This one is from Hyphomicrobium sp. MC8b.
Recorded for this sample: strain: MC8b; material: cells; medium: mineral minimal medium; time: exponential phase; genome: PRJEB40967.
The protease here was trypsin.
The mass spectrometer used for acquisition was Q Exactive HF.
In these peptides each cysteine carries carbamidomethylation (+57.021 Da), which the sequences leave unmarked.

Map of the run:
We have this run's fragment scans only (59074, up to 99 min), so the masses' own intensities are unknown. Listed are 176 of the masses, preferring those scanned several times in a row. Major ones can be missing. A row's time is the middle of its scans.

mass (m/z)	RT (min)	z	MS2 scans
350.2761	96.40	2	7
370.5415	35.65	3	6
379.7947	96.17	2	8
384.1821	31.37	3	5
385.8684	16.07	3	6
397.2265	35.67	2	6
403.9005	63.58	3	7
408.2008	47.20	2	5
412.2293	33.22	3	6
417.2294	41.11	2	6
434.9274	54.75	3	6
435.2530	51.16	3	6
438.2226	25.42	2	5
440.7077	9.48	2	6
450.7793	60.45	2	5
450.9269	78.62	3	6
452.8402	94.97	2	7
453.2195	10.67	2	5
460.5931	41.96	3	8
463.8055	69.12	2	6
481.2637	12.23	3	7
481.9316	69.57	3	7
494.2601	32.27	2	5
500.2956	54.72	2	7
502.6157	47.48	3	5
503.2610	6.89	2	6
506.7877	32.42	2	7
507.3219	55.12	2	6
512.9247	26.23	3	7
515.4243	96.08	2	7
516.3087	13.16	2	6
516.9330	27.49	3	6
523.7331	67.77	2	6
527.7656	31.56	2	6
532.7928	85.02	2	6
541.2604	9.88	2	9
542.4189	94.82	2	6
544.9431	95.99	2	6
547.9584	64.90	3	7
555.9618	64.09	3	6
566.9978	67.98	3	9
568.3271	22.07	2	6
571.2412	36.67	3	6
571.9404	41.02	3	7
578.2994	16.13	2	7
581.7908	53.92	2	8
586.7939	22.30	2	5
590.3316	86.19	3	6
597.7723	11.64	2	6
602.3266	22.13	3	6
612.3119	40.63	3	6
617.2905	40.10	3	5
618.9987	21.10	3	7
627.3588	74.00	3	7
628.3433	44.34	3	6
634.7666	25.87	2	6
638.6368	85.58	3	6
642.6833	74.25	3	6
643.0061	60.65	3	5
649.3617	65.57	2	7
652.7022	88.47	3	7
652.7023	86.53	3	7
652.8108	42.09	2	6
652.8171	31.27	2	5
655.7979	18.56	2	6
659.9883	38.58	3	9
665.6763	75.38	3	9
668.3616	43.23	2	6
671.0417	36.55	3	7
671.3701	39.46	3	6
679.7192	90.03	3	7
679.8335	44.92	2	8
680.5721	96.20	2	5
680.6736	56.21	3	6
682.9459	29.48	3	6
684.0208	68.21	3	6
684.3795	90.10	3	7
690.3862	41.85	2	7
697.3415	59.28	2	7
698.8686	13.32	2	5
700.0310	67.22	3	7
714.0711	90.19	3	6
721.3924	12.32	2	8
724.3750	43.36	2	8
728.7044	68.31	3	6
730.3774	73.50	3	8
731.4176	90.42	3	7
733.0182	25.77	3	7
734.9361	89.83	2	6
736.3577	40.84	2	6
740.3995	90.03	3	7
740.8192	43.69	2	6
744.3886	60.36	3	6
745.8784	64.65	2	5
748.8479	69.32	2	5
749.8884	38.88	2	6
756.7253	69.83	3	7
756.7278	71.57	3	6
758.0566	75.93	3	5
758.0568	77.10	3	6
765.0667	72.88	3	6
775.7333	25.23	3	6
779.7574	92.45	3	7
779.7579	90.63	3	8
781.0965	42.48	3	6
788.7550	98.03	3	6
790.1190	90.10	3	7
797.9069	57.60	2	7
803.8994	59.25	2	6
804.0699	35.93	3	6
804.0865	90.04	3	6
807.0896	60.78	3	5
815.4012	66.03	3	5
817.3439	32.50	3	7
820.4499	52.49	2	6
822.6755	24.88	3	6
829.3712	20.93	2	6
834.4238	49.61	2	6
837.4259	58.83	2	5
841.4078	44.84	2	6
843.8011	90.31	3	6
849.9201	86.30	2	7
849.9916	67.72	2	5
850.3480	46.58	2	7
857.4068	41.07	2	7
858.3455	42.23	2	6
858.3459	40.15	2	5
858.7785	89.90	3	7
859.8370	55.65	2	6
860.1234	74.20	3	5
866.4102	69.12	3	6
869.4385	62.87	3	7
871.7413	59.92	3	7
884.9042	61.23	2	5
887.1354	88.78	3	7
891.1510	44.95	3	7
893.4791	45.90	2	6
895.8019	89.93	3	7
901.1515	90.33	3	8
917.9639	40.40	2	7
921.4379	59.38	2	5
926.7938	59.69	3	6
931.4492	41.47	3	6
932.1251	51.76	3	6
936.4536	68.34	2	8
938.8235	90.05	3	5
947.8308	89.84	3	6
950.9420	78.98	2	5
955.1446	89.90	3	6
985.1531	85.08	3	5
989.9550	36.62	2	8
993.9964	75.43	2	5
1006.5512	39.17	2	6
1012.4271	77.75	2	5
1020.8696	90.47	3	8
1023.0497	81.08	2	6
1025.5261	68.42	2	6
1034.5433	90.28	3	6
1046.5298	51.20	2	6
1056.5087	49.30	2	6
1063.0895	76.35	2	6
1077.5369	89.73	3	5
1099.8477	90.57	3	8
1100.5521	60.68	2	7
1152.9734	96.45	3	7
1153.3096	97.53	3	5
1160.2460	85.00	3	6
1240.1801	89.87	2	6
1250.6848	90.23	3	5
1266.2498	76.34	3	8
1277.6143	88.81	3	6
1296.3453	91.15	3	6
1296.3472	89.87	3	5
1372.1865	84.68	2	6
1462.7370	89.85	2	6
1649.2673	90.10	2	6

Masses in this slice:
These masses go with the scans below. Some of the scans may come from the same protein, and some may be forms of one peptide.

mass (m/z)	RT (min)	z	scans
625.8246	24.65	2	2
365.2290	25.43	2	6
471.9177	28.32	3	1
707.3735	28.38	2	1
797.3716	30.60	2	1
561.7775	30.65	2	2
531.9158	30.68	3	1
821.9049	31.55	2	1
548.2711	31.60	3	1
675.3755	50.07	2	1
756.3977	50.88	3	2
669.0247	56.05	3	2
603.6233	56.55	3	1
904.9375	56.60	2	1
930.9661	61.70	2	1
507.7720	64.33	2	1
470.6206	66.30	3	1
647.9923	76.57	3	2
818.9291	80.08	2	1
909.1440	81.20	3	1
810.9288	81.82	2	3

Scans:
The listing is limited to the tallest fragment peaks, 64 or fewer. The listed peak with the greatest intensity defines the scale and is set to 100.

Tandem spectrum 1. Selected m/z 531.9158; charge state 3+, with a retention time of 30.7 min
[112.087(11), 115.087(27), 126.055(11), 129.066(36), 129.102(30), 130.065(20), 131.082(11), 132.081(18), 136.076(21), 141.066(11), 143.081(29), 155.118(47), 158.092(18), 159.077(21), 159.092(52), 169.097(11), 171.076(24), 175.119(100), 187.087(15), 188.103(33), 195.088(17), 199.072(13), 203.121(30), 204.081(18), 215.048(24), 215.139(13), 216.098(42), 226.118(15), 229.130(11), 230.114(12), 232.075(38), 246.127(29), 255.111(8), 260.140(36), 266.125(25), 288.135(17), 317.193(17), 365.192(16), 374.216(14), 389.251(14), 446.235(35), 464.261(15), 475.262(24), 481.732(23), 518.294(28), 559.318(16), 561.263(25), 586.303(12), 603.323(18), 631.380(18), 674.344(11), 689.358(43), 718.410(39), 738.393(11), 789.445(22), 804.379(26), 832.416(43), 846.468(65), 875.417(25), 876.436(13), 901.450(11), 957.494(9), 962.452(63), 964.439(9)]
Likeliest peptide: ACITWSADKDEAAR
Estimated confidence: 0.99
From: 2-octaprenyl-3-methyl-6-methoxy-1,4-benzoquinol hydroxylase (SAMN04488557_3302, A0A1I7NSY8, Hyphomicrobium facile)
Matched peaks:
175.119 → y1
317.193 → y3
446.235 → y4
561.263 → y5
689.358 → y6
804.379 → y7
875.417 → y8
962.452 → y9
481.732 → y9++
232.075 → b2
158.092 → y1-NH3
229.130 → y2-NH3
204.081 → a2
112.087 → immonium R-NH3
159.092 → immonium W
Probably mixed in: GHAVVVSGPALQTGAAR (3+), giving b2 195.088, b3 266.125, b4 365.192, y4 374.216, b5 464.261, y5 475.262, y6 603.323

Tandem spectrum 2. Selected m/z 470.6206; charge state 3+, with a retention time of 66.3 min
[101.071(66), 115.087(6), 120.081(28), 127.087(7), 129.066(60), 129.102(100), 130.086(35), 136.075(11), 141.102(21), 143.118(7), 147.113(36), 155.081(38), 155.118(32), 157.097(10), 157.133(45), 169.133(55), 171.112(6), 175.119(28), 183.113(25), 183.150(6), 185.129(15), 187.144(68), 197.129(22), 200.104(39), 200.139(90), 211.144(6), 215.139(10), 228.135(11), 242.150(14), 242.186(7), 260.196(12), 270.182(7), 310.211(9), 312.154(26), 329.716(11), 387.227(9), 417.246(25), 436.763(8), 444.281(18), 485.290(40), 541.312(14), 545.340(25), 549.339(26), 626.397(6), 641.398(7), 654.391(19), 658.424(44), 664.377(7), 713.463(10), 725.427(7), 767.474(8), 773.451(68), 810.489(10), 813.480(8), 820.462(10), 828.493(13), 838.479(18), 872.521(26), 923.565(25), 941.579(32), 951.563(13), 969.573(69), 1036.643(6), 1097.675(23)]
Likeliest peptide: GAALGVLDRLPSLK
Estimated confidence: 0.99
From: 2-octaprenyl-3-methyl-6-methoxy-1,4-benzoquinol hydroxylase (SAMN04488557_3302, A0A1I7NSY8, Hyphomicrobium facile)
Matched peaks:
147.113 → y1
260.196 → y2
444.281 → y4
713.463 → y6
828.493 → y7
941.579 → y8
1097.675 → y10
549.339 → y10++
641.398 → y12++
129.066 → b2
200.104 → b3
129.102 → y1-H2O
130.086 → y1-NH3
242.186 → y2-H2O
270.182 → y5-H2O++
810.489 → y7-H2O
923.565 → y8-H2O
101.071 → a2
242.150 → int ALG
Probably mixed in: NITLPVDLKLER (3+), giving y1 175.119, b2 228.135, y3 417.246, y4 545.340, y5 658.424, y6 773.451, y7 872.521, y8 969.573

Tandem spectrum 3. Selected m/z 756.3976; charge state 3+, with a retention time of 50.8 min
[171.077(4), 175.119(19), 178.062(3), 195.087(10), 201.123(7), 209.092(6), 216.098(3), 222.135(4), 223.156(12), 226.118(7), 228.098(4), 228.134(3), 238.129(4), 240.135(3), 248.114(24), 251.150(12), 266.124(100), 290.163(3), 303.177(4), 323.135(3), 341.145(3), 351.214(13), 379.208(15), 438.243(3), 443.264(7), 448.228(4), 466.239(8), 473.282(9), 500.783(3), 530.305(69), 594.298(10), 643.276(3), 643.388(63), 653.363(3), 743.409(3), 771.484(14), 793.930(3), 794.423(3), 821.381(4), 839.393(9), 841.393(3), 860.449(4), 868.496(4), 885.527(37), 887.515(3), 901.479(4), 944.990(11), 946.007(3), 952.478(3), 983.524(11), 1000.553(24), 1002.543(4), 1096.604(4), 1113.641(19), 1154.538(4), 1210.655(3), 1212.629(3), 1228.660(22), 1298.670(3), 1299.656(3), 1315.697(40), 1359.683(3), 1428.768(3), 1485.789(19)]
Likeliest peptide: AGHLSGASTGLSDLDNKLGGLQR
Estimated confidence: 0.99
From: Replicative DNA helicase (SAMN04488557_3983, A0A1I7NWA2, Hyphomicrobium facile)
Matched peaks:
175.119 → y1
303.177 → y2
473.282 → y4
530.305 → y5
643.388 → y6
771.484 → y7
885.527 → y8
443.264 → y8++
1000.553 → y9
500.783 → y9++
1113.641 → y10
1228.660 → y11
1315.697 → y12
1428.768 → y13
1485.789 → y14
743.409 → y14++
793.930 → y15++
901.479 → y18++
944.990 → y19++
266.124 → b3
379.208 → b4
466.239 → b5
594.298 → b7
839.393 → b10
952.478 → b11
1154.538 → b13
868.496 → y8-NH3
983.524 → y9-NH3
1096.604 → y10-NH3
1210.655 → y11-H2O
1298.670 → y12-NH3
248.114 → b3-H2O
448.228 → b5-H2O
821.381 → b10-H2O
238.129 → a3
351.214 → a4
438.243 → a5
195.087 → int GH
201.123 → int LS
216.098 → int SGA
223.156 → int HL-CO
228.134 → int LGG
251.150 → int HL

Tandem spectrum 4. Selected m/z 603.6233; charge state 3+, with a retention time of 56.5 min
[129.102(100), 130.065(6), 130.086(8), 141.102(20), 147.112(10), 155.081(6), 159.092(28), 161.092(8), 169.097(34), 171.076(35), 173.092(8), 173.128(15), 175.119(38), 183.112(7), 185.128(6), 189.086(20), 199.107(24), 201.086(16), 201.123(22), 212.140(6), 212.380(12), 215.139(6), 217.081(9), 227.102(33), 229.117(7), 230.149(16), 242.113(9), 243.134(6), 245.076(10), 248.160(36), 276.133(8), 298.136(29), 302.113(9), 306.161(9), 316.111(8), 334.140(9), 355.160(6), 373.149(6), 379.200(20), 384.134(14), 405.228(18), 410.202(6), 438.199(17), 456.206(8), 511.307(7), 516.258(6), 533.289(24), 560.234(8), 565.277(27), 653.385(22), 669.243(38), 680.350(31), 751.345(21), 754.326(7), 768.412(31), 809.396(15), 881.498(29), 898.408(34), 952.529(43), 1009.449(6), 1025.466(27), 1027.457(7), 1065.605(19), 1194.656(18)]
Likeliest peptide: TKPAEGTPEFADWMTK
Estimated confidence: 0.99
From: Replicative DNA helicase (SAMN04488557_3983, A0A1I7NWA2, Hyphomicrobium facile)
Matched peaks:
147.112 → y1
248.160 → y2
379.200 → y3
565.277 → y4
751.345 → y6
898.408 → y7
1027.457 → y8
230.149 → b2
129.102 → y1-H2O
130.086 → y1-NH3
1009.449 → y8-H2O
212.140 → b2-H2O
159.092 → immonium W
Probably mixed in: STAEDIELALDAAHKAR (3+), giving y1 175.119, b2 189.086, y4 511.307, y6 653.385, y7 768.412, y8 881.498, y9 952.529, y11 1194.656

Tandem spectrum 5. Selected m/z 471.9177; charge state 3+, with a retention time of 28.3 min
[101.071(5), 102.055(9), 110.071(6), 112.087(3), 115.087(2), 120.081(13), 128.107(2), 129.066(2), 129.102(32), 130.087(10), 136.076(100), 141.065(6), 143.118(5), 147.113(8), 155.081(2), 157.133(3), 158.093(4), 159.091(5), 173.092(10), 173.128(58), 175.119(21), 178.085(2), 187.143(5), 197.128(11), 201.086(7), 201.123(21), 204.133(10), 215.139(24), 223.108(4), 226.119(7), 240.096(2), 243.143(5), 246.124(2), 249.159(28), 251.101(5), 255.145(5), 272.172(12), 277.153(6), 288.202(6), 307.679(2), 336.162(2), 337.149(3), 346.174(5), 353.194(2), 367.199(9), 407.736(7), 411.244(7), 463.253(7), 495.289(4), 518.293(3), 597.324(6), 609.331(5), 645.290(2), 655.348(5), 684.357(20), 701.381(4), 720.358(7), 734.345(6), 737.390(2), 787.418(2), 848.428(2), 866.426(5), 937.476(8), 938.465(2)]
Likeliest peptide: LYSLAEQNKYGK
Estimated confidence: 0.99
From: Replicative DNA helicase (SAMN04488557_3983, A0A1I7NWA2, Hyphomicrobium facile)
Matched peaks:
147.113 → y1
204.133 → y2
367.199 → y3
495.289 → y4
609.331 → y5
737.390 → y6
866.426 → y7
937.476 → y8
277.153 → b2
129.102 → y1-H2O
130.087 → y1-NH3
720.358 → y6-NH3
848.428 → y7-H2O
346.174 → b3-H2O
249.159 → a2
101.071 → immonium Q
102.055 → immonium E
136.076 → immonium Y

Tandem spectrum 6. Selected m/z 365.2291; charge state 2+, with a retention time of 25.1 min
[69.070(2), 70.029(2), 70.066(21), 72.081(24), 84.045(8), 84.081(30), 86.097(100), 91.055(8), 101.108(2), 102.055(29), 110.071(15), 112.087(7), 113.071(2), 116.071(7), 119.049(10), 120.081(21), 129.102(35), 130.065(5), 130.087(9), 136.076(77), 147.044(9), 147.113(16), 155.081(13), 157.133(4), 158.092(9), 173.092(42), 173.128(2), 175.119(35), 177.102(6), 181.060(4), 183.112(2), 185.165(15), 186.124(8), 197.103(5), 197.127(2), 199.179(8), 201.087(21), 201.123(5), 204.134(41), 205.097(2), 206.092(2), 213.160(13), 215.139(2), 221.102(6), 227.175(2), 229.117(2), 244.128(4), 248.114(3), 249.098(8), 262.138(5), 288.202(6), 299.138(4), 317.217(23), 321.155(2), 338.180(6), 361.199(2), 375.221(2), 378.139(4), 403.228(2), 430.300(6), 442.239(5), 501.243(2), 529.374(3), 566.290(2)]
Likeliest peptide: AEVIIGK
Estimated confidence: 0.80
Alternative assignments: something unlisted (prob. 0.20)
From: Replicative DNA helicase (SAMN04488557_3983, A0A1I7NWA2, Hyphomicrobium facile), if the peptide is right
Matched peaks:
147.113 → y1
204.134 → y2
317.217 → y3
430.300 → y4
529.374 → y5
201.087 → b2
129.102 → y1-H2O
130.087 → y1-NH3
186.124 → y2-H2O
173.092 → a2
72.081 → immonium V
84.045 → immonium E-H2O
84.081 → immonium K-NH3
86.097 → immonium L/I
101.108 → immonium K
102.055 → immonium E

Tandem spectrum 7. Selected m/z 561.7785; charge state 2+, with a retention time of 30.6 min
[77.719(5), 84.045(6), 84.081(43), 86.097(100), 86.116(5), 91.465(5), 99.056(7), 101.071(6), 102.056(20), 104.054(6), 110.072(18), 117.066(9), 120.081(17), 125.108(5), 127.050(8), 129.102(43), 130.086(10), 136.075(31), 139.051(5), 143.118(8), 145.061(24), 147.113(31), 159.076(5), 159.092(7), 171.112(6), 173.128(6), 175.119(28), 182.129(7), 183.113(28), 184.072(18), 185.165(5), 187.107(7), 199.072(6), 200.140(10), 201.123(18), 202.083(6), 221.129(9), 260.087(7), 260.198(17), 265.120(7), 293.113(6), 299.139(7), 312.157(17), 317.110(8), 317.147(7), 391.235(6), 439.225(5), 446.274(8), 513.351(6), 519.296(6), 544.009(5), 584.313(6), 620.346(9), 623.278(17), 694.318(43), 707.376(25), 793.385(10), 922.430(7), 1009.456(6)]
Likeliest peptide: LSEVASE[Methyl]MSR
Estimated confidence: 0.85
Alternative assignments: something unlisted (prob. 0.15)
From: Replicative DNA helicase (SAMN04488557_3983, A0A1I7NWA2, Hyphomicrobium facile)
Matched peaks:
175.119 → y1
623.278 → y5
694.318 → y6
793.385 → y7
922.430 → y8
1009.456 → y9
201.123 → b2
183.113 → b2-H2O
312.157 → b3-H2O
173.128 → a2
84.045 → immonium E-H2O
86.097 → immonium L/I
102.056 → immonium E
104.054 → immonium M

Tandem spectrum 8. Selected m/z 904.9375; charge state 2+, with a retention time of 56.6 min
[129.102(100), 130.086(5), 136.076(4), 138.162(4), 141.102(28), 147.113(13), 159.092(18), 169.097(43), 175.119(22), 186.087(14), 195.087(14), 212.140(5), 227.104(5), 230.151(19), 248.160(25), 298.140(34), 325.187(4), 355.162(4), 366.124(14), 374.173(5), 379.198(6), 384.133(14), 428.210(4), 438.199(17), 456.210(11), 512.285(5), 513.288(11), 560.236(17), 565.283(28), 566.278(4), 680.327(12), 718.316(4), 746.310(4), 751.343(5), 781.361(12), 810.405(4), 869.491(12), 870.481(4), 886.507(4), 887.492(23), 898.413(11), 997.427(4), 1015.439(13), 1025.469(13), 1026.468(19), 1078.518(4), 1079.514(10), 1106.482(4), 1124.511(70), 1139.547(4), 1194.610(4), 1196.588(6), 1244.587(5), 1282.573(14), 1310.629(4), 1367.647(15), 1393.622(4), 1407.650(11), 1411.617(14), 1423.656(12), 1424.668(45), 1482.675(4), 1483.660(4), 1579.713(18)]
Same neutral mass as scan 4, at another charge and at about the same time. The peaks in common include scan 4's b2, y1, y2, y3, y4, y6 and y7.
Likeliest peptide: TKPAEGTPEFADWMTK
Estimated confidence: 0.90
From: Replicative DNA helicase (SAMN04488557_3983, A0A1I7NWA2, Hyphomicrobium facile)
Matched peaks:
147.113 → y1
248.160 → y2
379.198 → y3
565.283 → y4
751.343 → y6
898.413 → y7
1124.511 → y9
1282.573 → y11
1411.617 → y12
1482.675 → y13
1579.713 → y14
230.151 → b2
1244.587 → b12
781.361 → b14++
129.102 → y1-H2O
130.086 → y1-NH3
1106.482 → y9-H2O
1393.622 → y12-H2O
212.140 → b2-H2O
298.140 → int PAE
355.162 → int PAEG
374.173 → int PEF
456.210 → int PAEGT
560.236 → int PEFAD
159.092 → immonium W

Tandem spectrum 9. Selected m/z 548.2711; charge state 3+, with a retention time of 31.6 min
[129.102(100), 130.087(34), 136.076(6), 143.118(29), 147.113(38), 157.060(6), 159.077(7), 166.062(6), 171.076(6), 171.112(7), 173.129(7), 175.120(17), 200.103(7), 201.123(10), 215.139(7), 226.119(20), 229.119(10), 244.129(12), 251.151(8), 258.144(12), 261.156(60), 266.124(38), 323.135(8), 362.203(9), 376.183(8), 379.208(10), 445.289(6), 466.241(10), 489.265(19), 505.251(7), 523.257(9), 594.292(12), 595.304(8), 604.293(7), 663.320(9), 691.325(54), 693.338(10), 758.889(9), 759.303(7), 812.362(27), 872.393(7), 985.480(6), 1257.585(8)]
Relative to scan 3, the neutral mass is about 624.38 Da lighter. The peaks in common include that scan's b3, b4 and b5. Moved by the same mass: that scan's y9 to 376.183 (y3 here), y10 to 489.265 (y4 here), y11 to 604.293 (y5 here), y12 to 691.325 (y6 here).
Likeliest peptide: AGHLSGASTGLSDLDNK
Estimated confidence: 0.99
From: Replicative DNA helicase (SAMN04488557_3983, A0A1I7NWA2, Hyphomicrobium facile)
Matched peaks:
147.113 → y1
261.156 → y2
376.183 → y3
489.265 → y4
604.293 → y5
691.325 → y6
266.124 → b3
379.208 → b4
466.241 → b5
523.257 → b6
129.102 → y1-H2O
130.087 → y1-NH3
244.129 → y2-NH3
505.251 → b6-H2O
663.320 → b8-H2O
143.118 → int GL-CO
159.077 → int AS
171.112 → int GL
173.129 → int LS-CO
201.123 → int LS
229.119 → int DL
251.151 → int HL
258.144 → int LSG

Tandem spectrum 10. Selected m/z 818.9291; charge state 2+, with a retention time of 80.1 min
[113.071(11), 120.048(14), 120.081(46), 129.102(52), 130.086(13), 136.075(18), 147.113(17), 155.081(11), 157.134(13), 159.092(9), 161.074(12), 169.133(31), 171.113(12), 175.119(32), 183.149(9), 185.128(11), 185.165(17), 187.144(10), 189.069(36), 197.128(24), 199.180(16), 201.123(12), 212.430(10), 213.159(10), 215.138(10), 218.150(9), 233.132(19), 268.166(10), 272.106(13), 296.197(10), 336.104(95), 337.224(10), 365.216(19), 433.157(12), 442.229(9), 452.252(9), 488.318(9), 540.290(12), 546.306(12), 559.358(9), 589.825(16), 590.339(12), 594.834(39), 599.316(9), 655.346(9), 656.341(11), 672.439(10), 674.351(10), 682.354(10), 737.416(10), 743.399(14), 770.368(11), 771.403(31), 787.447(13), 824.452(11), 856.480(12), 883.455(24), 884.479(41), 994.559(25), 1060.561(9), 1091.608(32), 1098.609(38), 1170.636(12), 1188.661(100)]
Likeliest peptide: GMM[Oxidation]LPPGLSFTAISAK
Estimated confidence: 0.95
Alternative assignments: GM[Oxidation]MLPPGLSFTAISAK (prob. 0.05)
Matched peaks under the best match:
147.113 → y1
218.150 → y2
737.416 → y7
824.452 → y8
994.559 → y10
1091.608 → y11
546.306 → y11++
1188.661 → y12
594.834 → y12++
189.069 → b2
336.104 → b3
129.102 → y1-H2O
130.086 → y1-NH3
201.123 → y2-NH3
272.106 → b3-CH4SO
161.074 → a2
155.081 → int PG
157.134 → int AI-CO
171.113 → int GL
185.128 → int AI
268.166 → int PGL
365.216 → int LPPG
452.252 → int PPGLS
599.316 → int PPGLSF
120.081 → immonium F

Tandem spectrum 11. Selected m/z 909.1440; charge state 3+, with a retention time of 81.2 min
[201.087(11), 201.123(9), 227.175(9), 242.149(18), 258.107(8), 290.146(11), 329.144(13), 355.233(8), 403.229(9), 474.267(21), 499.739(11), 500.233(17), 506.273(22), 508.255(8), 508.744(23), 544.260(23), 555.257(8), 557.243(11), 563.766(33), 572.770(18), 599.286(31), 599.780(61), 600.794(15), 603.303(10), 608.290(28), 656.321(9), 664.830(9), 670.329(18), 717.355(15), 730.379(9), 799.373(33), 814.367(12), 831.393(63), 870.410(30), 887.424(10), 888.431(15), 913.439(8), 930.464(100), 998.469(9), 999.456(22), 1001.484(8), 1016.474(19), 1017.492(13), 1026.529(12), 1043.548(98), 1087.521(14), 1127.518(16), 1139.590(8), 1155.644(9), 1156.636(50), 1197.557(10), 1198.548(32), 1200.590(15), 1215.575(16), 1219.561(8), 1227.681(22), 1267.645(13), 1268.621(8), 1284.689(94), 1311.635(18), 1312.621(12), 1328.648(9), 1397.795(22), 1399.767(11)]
Likeliest peptide: QPPHNLEAEQALLGAILVNNEALDR
Estimated confidence: 0.99
From: Replicative DNA helicase (SAMN04488557_3983, A0A1I7NWA2, Hyphomicrobium facile)
Matched peaks:
290.146 → y2
403.229 → y3
474.267 → y4
603.303 → y5
717.355 → y6
831.393 → y7
930.464 → y8
1043.548 → y9
1156.636 → y10
1227.681 → y11
1284.689 → y12
1397.795 → y13
887.424 → b8
1016.474 → b9
508.744 → b9++
572.770 → b10++
1215.575 → b11
608.290 → b11++
1328.648 → b12
664.830 → b12++
814.367 → y7-NH3
913.439 → y8-NH3
1026.529 → y9-NH3
1139.590 → y10-NH3
1267.645 → y12-NH3
557.243 → b5-NH3
670.329 → b6-NH3
799.373 → b7-NH3
870.410 → b8-NH3
998.469 → b9-H2O
999.456 → b9-NH3
499.739 → b9-H2O++
500.233 → b9-NH3++
1127.518 → b10-NH3
563.766 → b10-H2O++
1197.557 → b11-H2O
1198.548 → b11-NH3
599.286 → b11-H2O++
599.780 → b11-NH3++
1311.635 → b12-NH3
656.321 → b12-NH3++
201.087 → int EA
227.175 → int LL
242.149 → int LGA
258.107 → int EQ
329.144 → int AEQ
355.233 → int ALLG

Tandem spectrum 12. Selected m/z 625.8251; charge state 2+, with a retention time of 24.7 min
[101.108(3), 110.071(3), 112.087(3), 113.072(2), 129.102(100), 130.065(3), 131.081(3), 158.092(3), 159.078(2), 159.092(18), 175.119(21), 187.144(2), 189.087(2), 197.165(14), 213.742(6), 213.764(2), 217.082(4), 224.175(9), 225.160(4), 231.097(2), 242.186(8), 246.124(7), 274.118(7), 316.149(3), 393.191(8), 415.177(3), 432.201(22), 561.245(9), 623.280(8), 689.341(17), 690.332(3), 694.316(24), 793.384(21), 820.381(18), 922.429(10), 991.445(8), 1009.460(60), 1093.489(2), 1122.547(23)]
Compared with scan 7, the neutral mass is about 128.09 Da heavier. Recurring here: that scan's y1, y5, y6, y7, y8 and y9.
Likeliest peptide: KLSEVASE[Methyl]MSR
Estimated confidence: 0.90
From: Replicative DNA helicase (SAMN04488557_3983, A0A1I7NWA2, Hyphomicrobium facile)
Matched peaks:
175.119 → y1
393.191 → y3
623.280 → y5
694.316 → y6
793.384 → y7
922.429 → y8
1009.460 → y9
1122.547 → y10
242.186 → b2
158.092 → y1-NH3
991.445 → y9-H2O
224.175 → b2-H2O
225.160 → b2-NH3
101.108 → a1
189.087 → int SE-CO
217.082 → int SE
231.097 → int SE[Methyl]
316.149 → int SEV
112.087 → immonium R-NH3

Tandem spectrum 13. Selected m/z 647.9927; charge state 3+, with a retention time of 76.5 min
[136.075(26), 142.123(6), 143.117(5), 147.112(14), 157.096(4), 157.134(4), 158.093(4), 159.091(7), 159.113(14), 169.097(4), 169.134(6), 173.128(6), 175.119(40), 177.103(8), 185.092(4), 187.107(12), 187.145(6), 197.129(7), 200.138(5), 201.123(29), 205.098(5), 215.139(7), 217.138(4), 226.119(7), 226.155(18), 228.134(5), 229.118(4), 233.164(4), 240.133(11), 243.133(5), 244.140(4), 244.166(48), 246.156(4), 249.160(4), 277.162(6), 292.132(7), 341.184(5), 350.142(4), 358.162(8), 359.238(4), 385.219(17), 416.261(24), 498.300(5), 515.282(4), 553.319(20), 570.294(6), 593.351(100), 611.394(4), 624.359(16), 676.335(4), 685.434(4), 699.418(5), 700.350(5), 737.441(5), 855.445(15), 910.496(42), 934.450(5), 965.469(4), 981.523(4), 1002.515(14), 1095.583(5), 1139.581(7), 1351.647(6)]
Likeliest peptide: VSGFLSPDHFFDPLHGR[Methyl]
Estimated confidence: 0.35
Alternative assignments: something unlisted (prob. 0.65)
From: a variant or close relative of Replicative DNA helicase (SAMN04488557_3983, A0A1I7NWA2, Hyphomicrobium facile), if the peptide is right
Matched peaks:
246.156 → y2
593.351 → y5
855.445 → y7
1002.515 → y8
1139.581 → y9
570.294 → y9++
1351.647 → y11
676.335 → y11++
187.107 → b2
169.097 → b2-H2O
226.119 → b3-H2O
159.113 → a2
292.132 → int SGF

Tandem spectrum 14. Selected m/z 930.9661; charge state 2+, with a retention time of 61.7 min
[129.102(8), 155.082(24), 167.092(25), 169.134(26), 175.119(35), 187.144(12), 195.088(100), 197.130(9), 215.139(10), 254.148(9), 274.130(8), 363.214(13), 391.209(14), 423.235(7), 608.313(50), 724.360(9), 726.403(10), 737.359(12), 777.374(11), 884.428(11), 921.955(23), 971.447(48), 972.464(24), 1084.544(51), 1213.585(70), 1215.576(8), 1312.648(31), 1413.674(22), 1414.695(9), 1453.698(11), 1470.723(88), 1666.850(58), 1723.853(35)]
Likeliest peptide: HGPVGTVELSFEGQFTR
Estimated confidence: 0.99
From: a variant or close relative of Replicative DNA helicase (SAMN04488557_3983, A0A1I7NWA2, Hyphomicrobium facile)
Matched peaks:
175.119 → y1
423.235 → y3
608.313 → y5
737.359 → y6
884.428 → y7
971.447 → y8
1084.544 → y9
1213.585 → y10
1312.648 → y11
1470.723 → y13
1666.850 → y15
1723.853 → y16
195.088 → b2
391.209 → b4
1453.698 → y13-NH3
274.130 → b3-H2O
167.092 → a2
363.214 → a4
921.955 → parent-H2O++
155.082 → int GP
169.134 → int PV-CO
197.130 → int PV
254.148 → int GPV

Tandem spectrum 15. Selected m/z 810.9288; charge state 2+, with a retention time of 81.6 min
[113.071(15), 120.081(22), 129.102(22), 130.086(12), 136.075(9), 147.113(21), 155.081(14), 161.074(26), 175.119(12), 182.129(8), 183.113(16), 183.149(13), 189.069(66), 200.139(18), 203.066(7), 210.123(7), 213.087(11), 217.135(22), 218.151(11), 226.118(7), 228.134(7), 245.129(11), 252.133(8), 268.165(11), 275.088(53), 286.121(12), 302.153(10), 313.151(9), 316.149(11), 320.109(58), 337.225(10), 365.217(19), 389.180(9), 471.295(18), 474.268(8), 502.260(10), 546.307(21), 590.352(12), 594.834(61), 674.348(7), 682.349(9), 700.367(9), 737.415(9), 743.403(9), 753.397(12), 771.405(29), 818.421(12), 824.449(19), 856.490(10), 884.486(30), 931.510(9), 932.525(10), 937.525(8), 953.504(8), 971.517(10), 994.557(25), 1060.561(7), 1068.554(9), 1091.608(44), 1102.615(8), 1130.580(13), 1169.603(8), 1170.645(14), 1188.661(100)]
Compared with scan 10, this peptide measures about 16.00 Da lighter. Shared peaks include that scan's y2, y7, y8, y10, y11, y11++, y12 and y12++. Moved by the same mass: that scan's b3 to 320.109.
Likeliest peptide: GMMLPPGLSFTAISAK
Estimated confidence: 0.99
Matched peaks:
147.113 → y1
218.151 → y2
590.352 → y6
737.415 → y7
824.449 → y8
937.525 → y9
994.557 → y10
1091.608 → y11
546.307 → y11++
1188.661 → y12
594.834 → y12++
189.069 → b2
320.109 → b3
129.102 → y1-H2O
130.086 → y1-NH3
200.139 → y2-H2O
471.295 → y5-H2O
1170.645 → y12-H2O
161.074 → a2
155.081 → int PG
217.135 → int ML-CO
245.129 → int ML
252.133 → int PPG
268.165 → int PGL
365.217 → int LPPG
120.081 → immonium F

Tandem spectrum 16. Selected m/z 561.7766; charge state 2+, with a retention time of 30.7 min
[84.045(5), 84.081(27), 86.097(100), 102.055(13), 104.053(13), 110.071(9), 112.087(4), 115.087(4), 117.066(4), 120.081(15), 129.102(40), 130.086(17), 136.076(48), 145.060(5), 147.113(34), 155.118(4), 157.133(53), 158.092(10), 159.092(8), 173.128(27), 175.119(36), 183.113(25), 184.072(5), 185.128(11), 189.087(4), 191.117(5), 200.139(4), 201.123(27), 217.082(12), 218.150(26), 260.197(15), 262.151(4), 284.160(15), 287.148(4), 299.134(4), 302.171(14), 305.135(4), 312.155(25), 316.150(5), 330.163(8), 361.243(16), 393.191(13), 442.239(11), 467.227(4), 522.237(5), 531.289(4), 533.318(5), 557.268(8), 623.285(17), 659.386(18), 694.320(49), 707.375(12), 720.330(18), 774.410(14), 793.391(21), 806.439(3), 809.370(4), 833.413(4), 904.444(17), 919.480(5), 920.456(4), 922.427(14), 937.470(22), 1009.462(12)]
Same precursor as scan 7 and at about the same time. Shared peaks include scan 7's b2, y1, y5, y6, y7, y8 and y9.
Likeliest peptide: LSEVASE[Methyl]MSR
Estimated confidence: 0.65
Alternative assignments: something unlisted (prob. 0.35)
From: Replicative DNA helicase (SAMN04488557_3983, A0A1I7NWA2, Hyphomicrobium facile), if the peptide is right
Matched peaks:
175.119 → y1
262.151 → y2
393.191 → y3
623.285 → y5
694.320 → y6
793.391 → y7
922.427 → y8
1009.462 → y9
201.123 → b2
330.163 → b3
158.092 → y1-NH3
183.113 → b2-H2O
312.155 → b3-H2O
173.128 → a2
302.171 → a3
189.087 → int SE-CO
217.082 → int SE
316.150 → int SEV
84.045 → immonium E-H2O
86.097 → immonium L/I
102.055 → immonium E
104.053 → immonium M
112.087 → immonium R-NH3

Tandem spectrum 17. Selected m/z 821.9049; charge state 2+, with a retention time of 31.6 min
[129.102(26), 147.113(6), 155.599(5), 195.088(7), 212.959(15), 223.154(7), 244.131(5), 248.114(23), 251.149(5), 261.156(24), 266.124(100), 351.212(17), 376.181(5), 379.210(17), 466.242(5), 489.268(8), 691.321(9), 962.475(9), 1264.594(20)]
The same neutral mass as scan 9, in a different charge state and at about the same time. Recurring here: scan 9's b3, b4, b5, y1, y2, y3, y4 and y6.
Likeliest peptide: AGHLSGASTGLSDLDNK
Estimated confidence: 0.99
From: Replicative DNA helicase (SAMN04488557_3983, A0A1I7NWA2, Hyphomicrobium facile)
Matched peaks:
147.113 → y1
261.156 → y2
376.181 → y3
489.268 → y4
691.321 → y6
962.475 → y9
1264.594 → y13
266.124 → b3
379.210 → b4
466.242 → b5
129.102 → y1-H2O
244.131 → y2-NH3
248.114 → b3-H2O
351.212 → a4
195.088 → int GH
223.154 → int HL-CO
251.149 → int HL

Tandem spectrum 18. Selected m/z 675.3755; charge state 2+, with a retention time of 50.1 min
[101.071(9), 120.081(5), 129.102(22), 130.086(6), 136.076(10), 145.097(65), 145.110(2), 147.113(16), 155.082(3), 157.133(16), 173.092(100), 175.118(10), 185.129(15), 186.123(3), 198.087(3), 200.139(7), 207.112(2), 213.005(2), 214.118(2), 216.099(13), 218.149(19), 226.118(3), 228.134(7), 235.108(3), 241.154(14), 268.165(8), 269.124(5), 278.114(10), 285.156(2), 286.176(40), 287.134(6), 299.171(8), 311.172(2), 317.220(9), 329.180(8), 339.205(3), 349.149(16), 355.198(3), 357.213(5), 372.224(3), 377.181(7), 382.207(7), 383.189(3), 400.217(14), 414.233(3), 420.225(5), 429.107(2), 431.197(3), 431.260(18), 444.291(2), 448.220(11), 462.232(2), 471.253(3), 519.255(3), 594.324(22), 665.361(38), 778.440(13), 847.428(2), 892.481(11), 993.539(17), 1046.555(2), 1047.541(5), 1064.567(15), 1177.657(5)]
Likeliest peptide: TALATNIAYNVAK
Estimated confidence: 0.99
From: a variant or close relative of Replicative DNA helicase (SAMN04488557_3983, A0A1I7NWA2, Hyphomicrobium facile)
Matched peaks:
147.113 → y1
218.149 → y2
317.220 → y3
431.260 → y4
594.324 → y5
665.361 → y6
778.440 → y7
892.481 → y8
993.539 → y9
1064.567 → y10
1177.657 → y11
173.092 → b2
286.176 → b3
357.213 → b4
129.102 → y1-H2O
130.086 → y1-NH3
200.139 → y2-H2O
414.233 → y4-NH3
1046.555 → y10-H2O
1047.541 → y10-NH3
155.082 → b2-H2O
268.165 → b3-H2O
339.205 → b4-H2O
145.097 → a2
157.133 → int AL-CO
185.129 → int AL
186.123 → int NV-CO
198.087 → int TN-H2O
207.112 → int AY-CO
214.118 → int NV
216.099 → int TN
228.134 → int NI
235.108 → int AY
269.124 → int ATN-H2O
278.114 → int YN
285.156 → int NVA
287.134 → int ATN
299.171 → int NIA
311.172 → int TNI-H2O
329.180 → int TNI
349.149 → int AYN
377.181 → int YNV
400.217 → int LATN
448.220 → int AYNV
462.232 → int NIAY
136.076 → immonium Y

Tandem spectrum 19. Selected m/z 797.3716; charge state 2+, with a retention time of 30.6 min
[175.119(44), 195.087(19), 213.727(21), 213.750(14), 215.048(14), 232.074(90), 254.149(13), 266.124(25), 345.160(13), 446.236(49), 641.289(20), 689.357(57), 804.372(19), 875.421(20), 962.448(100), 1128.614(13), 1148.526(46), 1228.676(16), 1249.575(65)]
The same neutral mass as scan 1, at another charge and at about the same time. The peaks in common include scan 1's b2, y1, y4, y6, y7, y8 and y9.
Likeliest peptide: ACITWSADKDEAAR
Estimated confidence: 0.99
From: 2-octaprenyl-3-methyl-6-methoxy-1,4-benzoquinol hydroxylase (SAMN04488557_3302, A0A1I7NSY8, Hyphomicrobium facile)
Matched peaks:
175.119 → y1
446.236 → y4
689.357 → y6
804.372 → y7
875.421 → y8
962.448 → y9
1249.575 → y11
232.074 → b2
345.160 → b3
1148.526 → b10

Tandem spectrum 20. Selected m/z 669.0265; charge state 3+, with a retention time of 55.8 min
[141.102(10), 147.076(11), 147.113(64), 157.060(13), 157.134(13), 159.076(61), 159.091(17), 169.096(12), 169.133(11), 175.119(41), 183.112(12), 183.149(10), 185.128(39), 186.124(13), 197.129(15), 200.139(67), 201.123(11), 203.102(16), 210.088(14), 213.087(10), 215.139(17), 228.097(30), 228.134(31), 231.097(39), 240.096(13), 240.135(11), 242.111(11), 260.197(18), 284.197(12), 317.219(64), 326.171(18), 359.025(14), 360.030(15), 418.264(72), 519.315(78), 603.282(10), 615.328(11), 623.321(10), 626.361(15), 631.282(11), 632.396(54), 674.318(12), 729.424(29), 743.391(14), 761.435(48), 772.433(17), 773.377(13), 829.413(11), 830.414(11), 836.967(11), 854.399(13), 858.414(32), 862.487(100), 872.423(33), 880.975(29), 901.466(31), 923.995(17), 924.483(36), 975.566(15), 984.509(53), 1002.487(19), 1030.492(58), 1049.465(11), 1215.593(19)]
Likeliest peptide: ASSSANRVQEITEITTGLK
Estimated confidence: 0.99
From: Replicative DNA helicase (SAMN04488557_3983, A0A1I7NWA2, Hyphomicrobium facile)
Matched peaks:
147.113 → y1
260.197 → y2
317.219 → y3
418.264 → y4
519.315 → y5
632.396 → y6
761.435 → y7
862.487 → y8
975.566 → y9
836.967 → y15++
923.995 → y17++
159.076 → b2
674.318 → b7
773.377 → b8
901.466 → b9
1030.492 → b10
201.123 → y4-NH3++
228.097 → b3-H2O
197.129 → int IT-H2O
200.139 → int VQ-CO
203.102 → int TT
213.087 → int TE-H2O
215.139 → int IT
228.134 → int VQ
231.097 → int TE

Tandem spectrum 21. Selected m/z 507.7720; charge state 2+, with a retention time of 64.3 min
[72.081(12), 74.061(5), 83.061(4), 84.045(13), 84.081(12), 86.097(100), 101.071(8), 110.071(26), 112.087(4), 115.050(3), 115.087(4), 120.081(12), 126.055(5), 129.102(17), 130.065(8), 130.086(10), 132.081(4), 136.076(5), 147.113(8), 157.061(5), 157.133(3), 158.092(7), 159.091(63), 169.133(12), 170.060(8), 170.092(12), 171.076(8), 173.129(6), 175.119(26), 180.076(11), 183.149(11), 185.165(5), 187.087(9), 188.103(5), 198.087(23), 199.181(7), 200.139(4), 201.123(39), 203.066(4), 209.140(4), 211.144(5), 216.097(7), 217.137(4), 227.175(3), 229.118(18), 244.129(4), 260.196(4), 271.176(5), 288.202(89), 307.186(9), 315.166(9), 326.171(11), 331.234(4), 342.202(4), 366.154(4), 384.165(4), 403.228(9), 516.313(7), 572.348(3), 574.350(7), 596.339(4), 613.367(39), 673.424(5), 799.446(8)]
Likeliest peptide: unidentified

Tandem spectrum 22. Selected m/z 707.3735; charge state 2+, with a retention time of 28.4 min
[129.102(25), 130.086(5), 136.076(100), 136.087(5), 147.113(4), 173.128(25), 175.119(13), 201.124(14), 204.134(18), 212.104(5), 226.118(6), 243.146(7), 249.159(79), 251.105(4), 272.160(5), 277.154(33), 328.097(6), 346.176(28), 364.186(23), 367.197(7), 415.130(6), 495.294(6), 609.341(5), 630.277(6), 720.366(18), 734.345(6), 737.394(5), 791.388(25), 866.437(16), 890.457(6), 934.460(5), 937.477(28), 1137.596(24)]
The same neutral mass as scan 5, at another charge and at about the same time. Shared peaks include scan 5's y1, y2, y3, y4, y5, y6, y7 and y8.
Likeliest peptide: LYSLAEQNKYGK
Estimated confidence: 0.99
From: Replicative DNA helicase (SAMN04488557_3983, A0A1I7NWA2, Hyphomicrobium facile)
Matched peaks:
147.113 → y1
204.134 → y2
367.197 → y3
495.294 → y4
609.341 → y5
737.394 → y6
866.437 → y7
937.477 → y8
1137.596 → y10
277.154 → b2
364.186 → b3
129.102 → y1-H2O
130.086 → y1-NH3
720.366 → y6-NH3
346.176 → b3-H2O
249.159 → a2
173.128 → int SL-CO
201.124 → int SL
243.146 → int NK
251.105 → int YS
272.160 → int SLA
136.076 → immonium Y

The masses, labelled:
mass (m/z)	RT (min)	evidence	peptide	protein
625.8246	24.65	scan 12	KLSEVASE[Methyl]MSR	Replicative DNA helicase (A0A1I7NWA2)
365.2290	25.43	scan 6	AEVIIGK (uncertain)	Replicative DNA helicase (A0A1I7NWA2), if the peptide is right
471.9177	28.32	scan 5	LYSLAEQNKYGK	Replicative DNA helicase (A0A1I7NWA2)
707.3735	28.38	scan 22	LYSLAEQNKYGK	Replicative DNA helicase (A0A1I7NWA2)
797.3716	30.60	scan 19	ACITWSADKDEAAR	2-octaprenyl-3-methyl-6-methoxy-1,4-benzoquinol hydroxylase (A0A1I7NSY8)
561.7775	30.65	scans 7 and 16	LSEVASE[Methyl]MSR	Replicative DNA helicase (A0A1I7NWA2)
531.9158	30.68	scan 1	ACITWSADKDEAAR	2-octaprenyl-3-methyl-6-methoxy-1,4-benzoquinol hydroxylase (A0A1I7NSY8)
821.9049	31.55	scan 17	AGHLSGASTGLSDLDNK	Replicative DNA helicase (A0A1I7NWA2)
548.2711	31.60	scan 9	AGHLSGASTGLSDLDNK	Replicative DNA helicase (A0A1I7NWA2)
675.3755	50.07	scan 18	TALATNIAYNVAK	a variant or close relative of Replicative DNA helicase (A0A1I7NWA2)
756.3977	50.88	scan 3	AGHLSGASTGLSDLDNKLGGLQR	Replicative DNA helicase (A0A1I7NWA2)
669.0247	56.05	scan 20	ASSSANRVQEITEITTGLK	Replicative DNA helicase (A0A1I7NWA2)
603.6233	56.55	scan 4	TKPAEGTPEFADWMTK	Replicative DNA helicase (A0A1I7NWA2)
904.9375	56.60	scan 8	TKPAEGTPEFADWMTK	Replicative DNA helicase (A0A1I7NWA2)
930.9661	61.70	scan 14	HGPVGTVELSFEGQFTR	a variant or close relative of Replicative DNA helicase (A0A1I7NWA2)
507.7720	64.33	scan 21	unknown	-
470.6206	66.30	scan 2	GAALGVLDRLPSLK	2-octaprenyl-3-methyl-6-methoxy-1,4-benzoquinol hydroxylase (A0A1I7NSY8)
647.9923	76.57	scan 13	VSGFLSPDHFFDPLHGR[Methyl] (only a guess)	a variant or close relative of Replicative DNA helicase (A0A1I7NWA2), if the peptide is right
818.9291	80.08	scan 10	GMM[Oxidation]LPPGLSFTAISAK (site uncertain)	-
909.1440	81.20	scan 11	QPPHNLEAEQALLGAILVNNEALDR	Replicative DNA helicase (A0A1I7NWA2)
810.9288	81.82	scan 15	GMMLPPGLSFTAISAK	-

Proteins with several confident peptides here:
- Scans 1, 2 and 19: 2 peptides of 2-octaprenyl-3-methyl-6-methoxy-1,4-benzoquinol hydroxylase (SAMN04488557_3302, A0A1I7NSY8, Hyphomicrobium facile). These scans cover residues 248-261 and 394-407 of its 430 residues.
- Scans 3, 4, 5, 7, 8, 9, 11, 12, 14, 17, 18, 20 and 22: 10 peptides of Replicative DNA helicase (SAMN04488557_3983, A0A1I7NWA2, Hyphomicrobium facile) or of its close relatives. Scans 6, 13 and 16 may belong here too.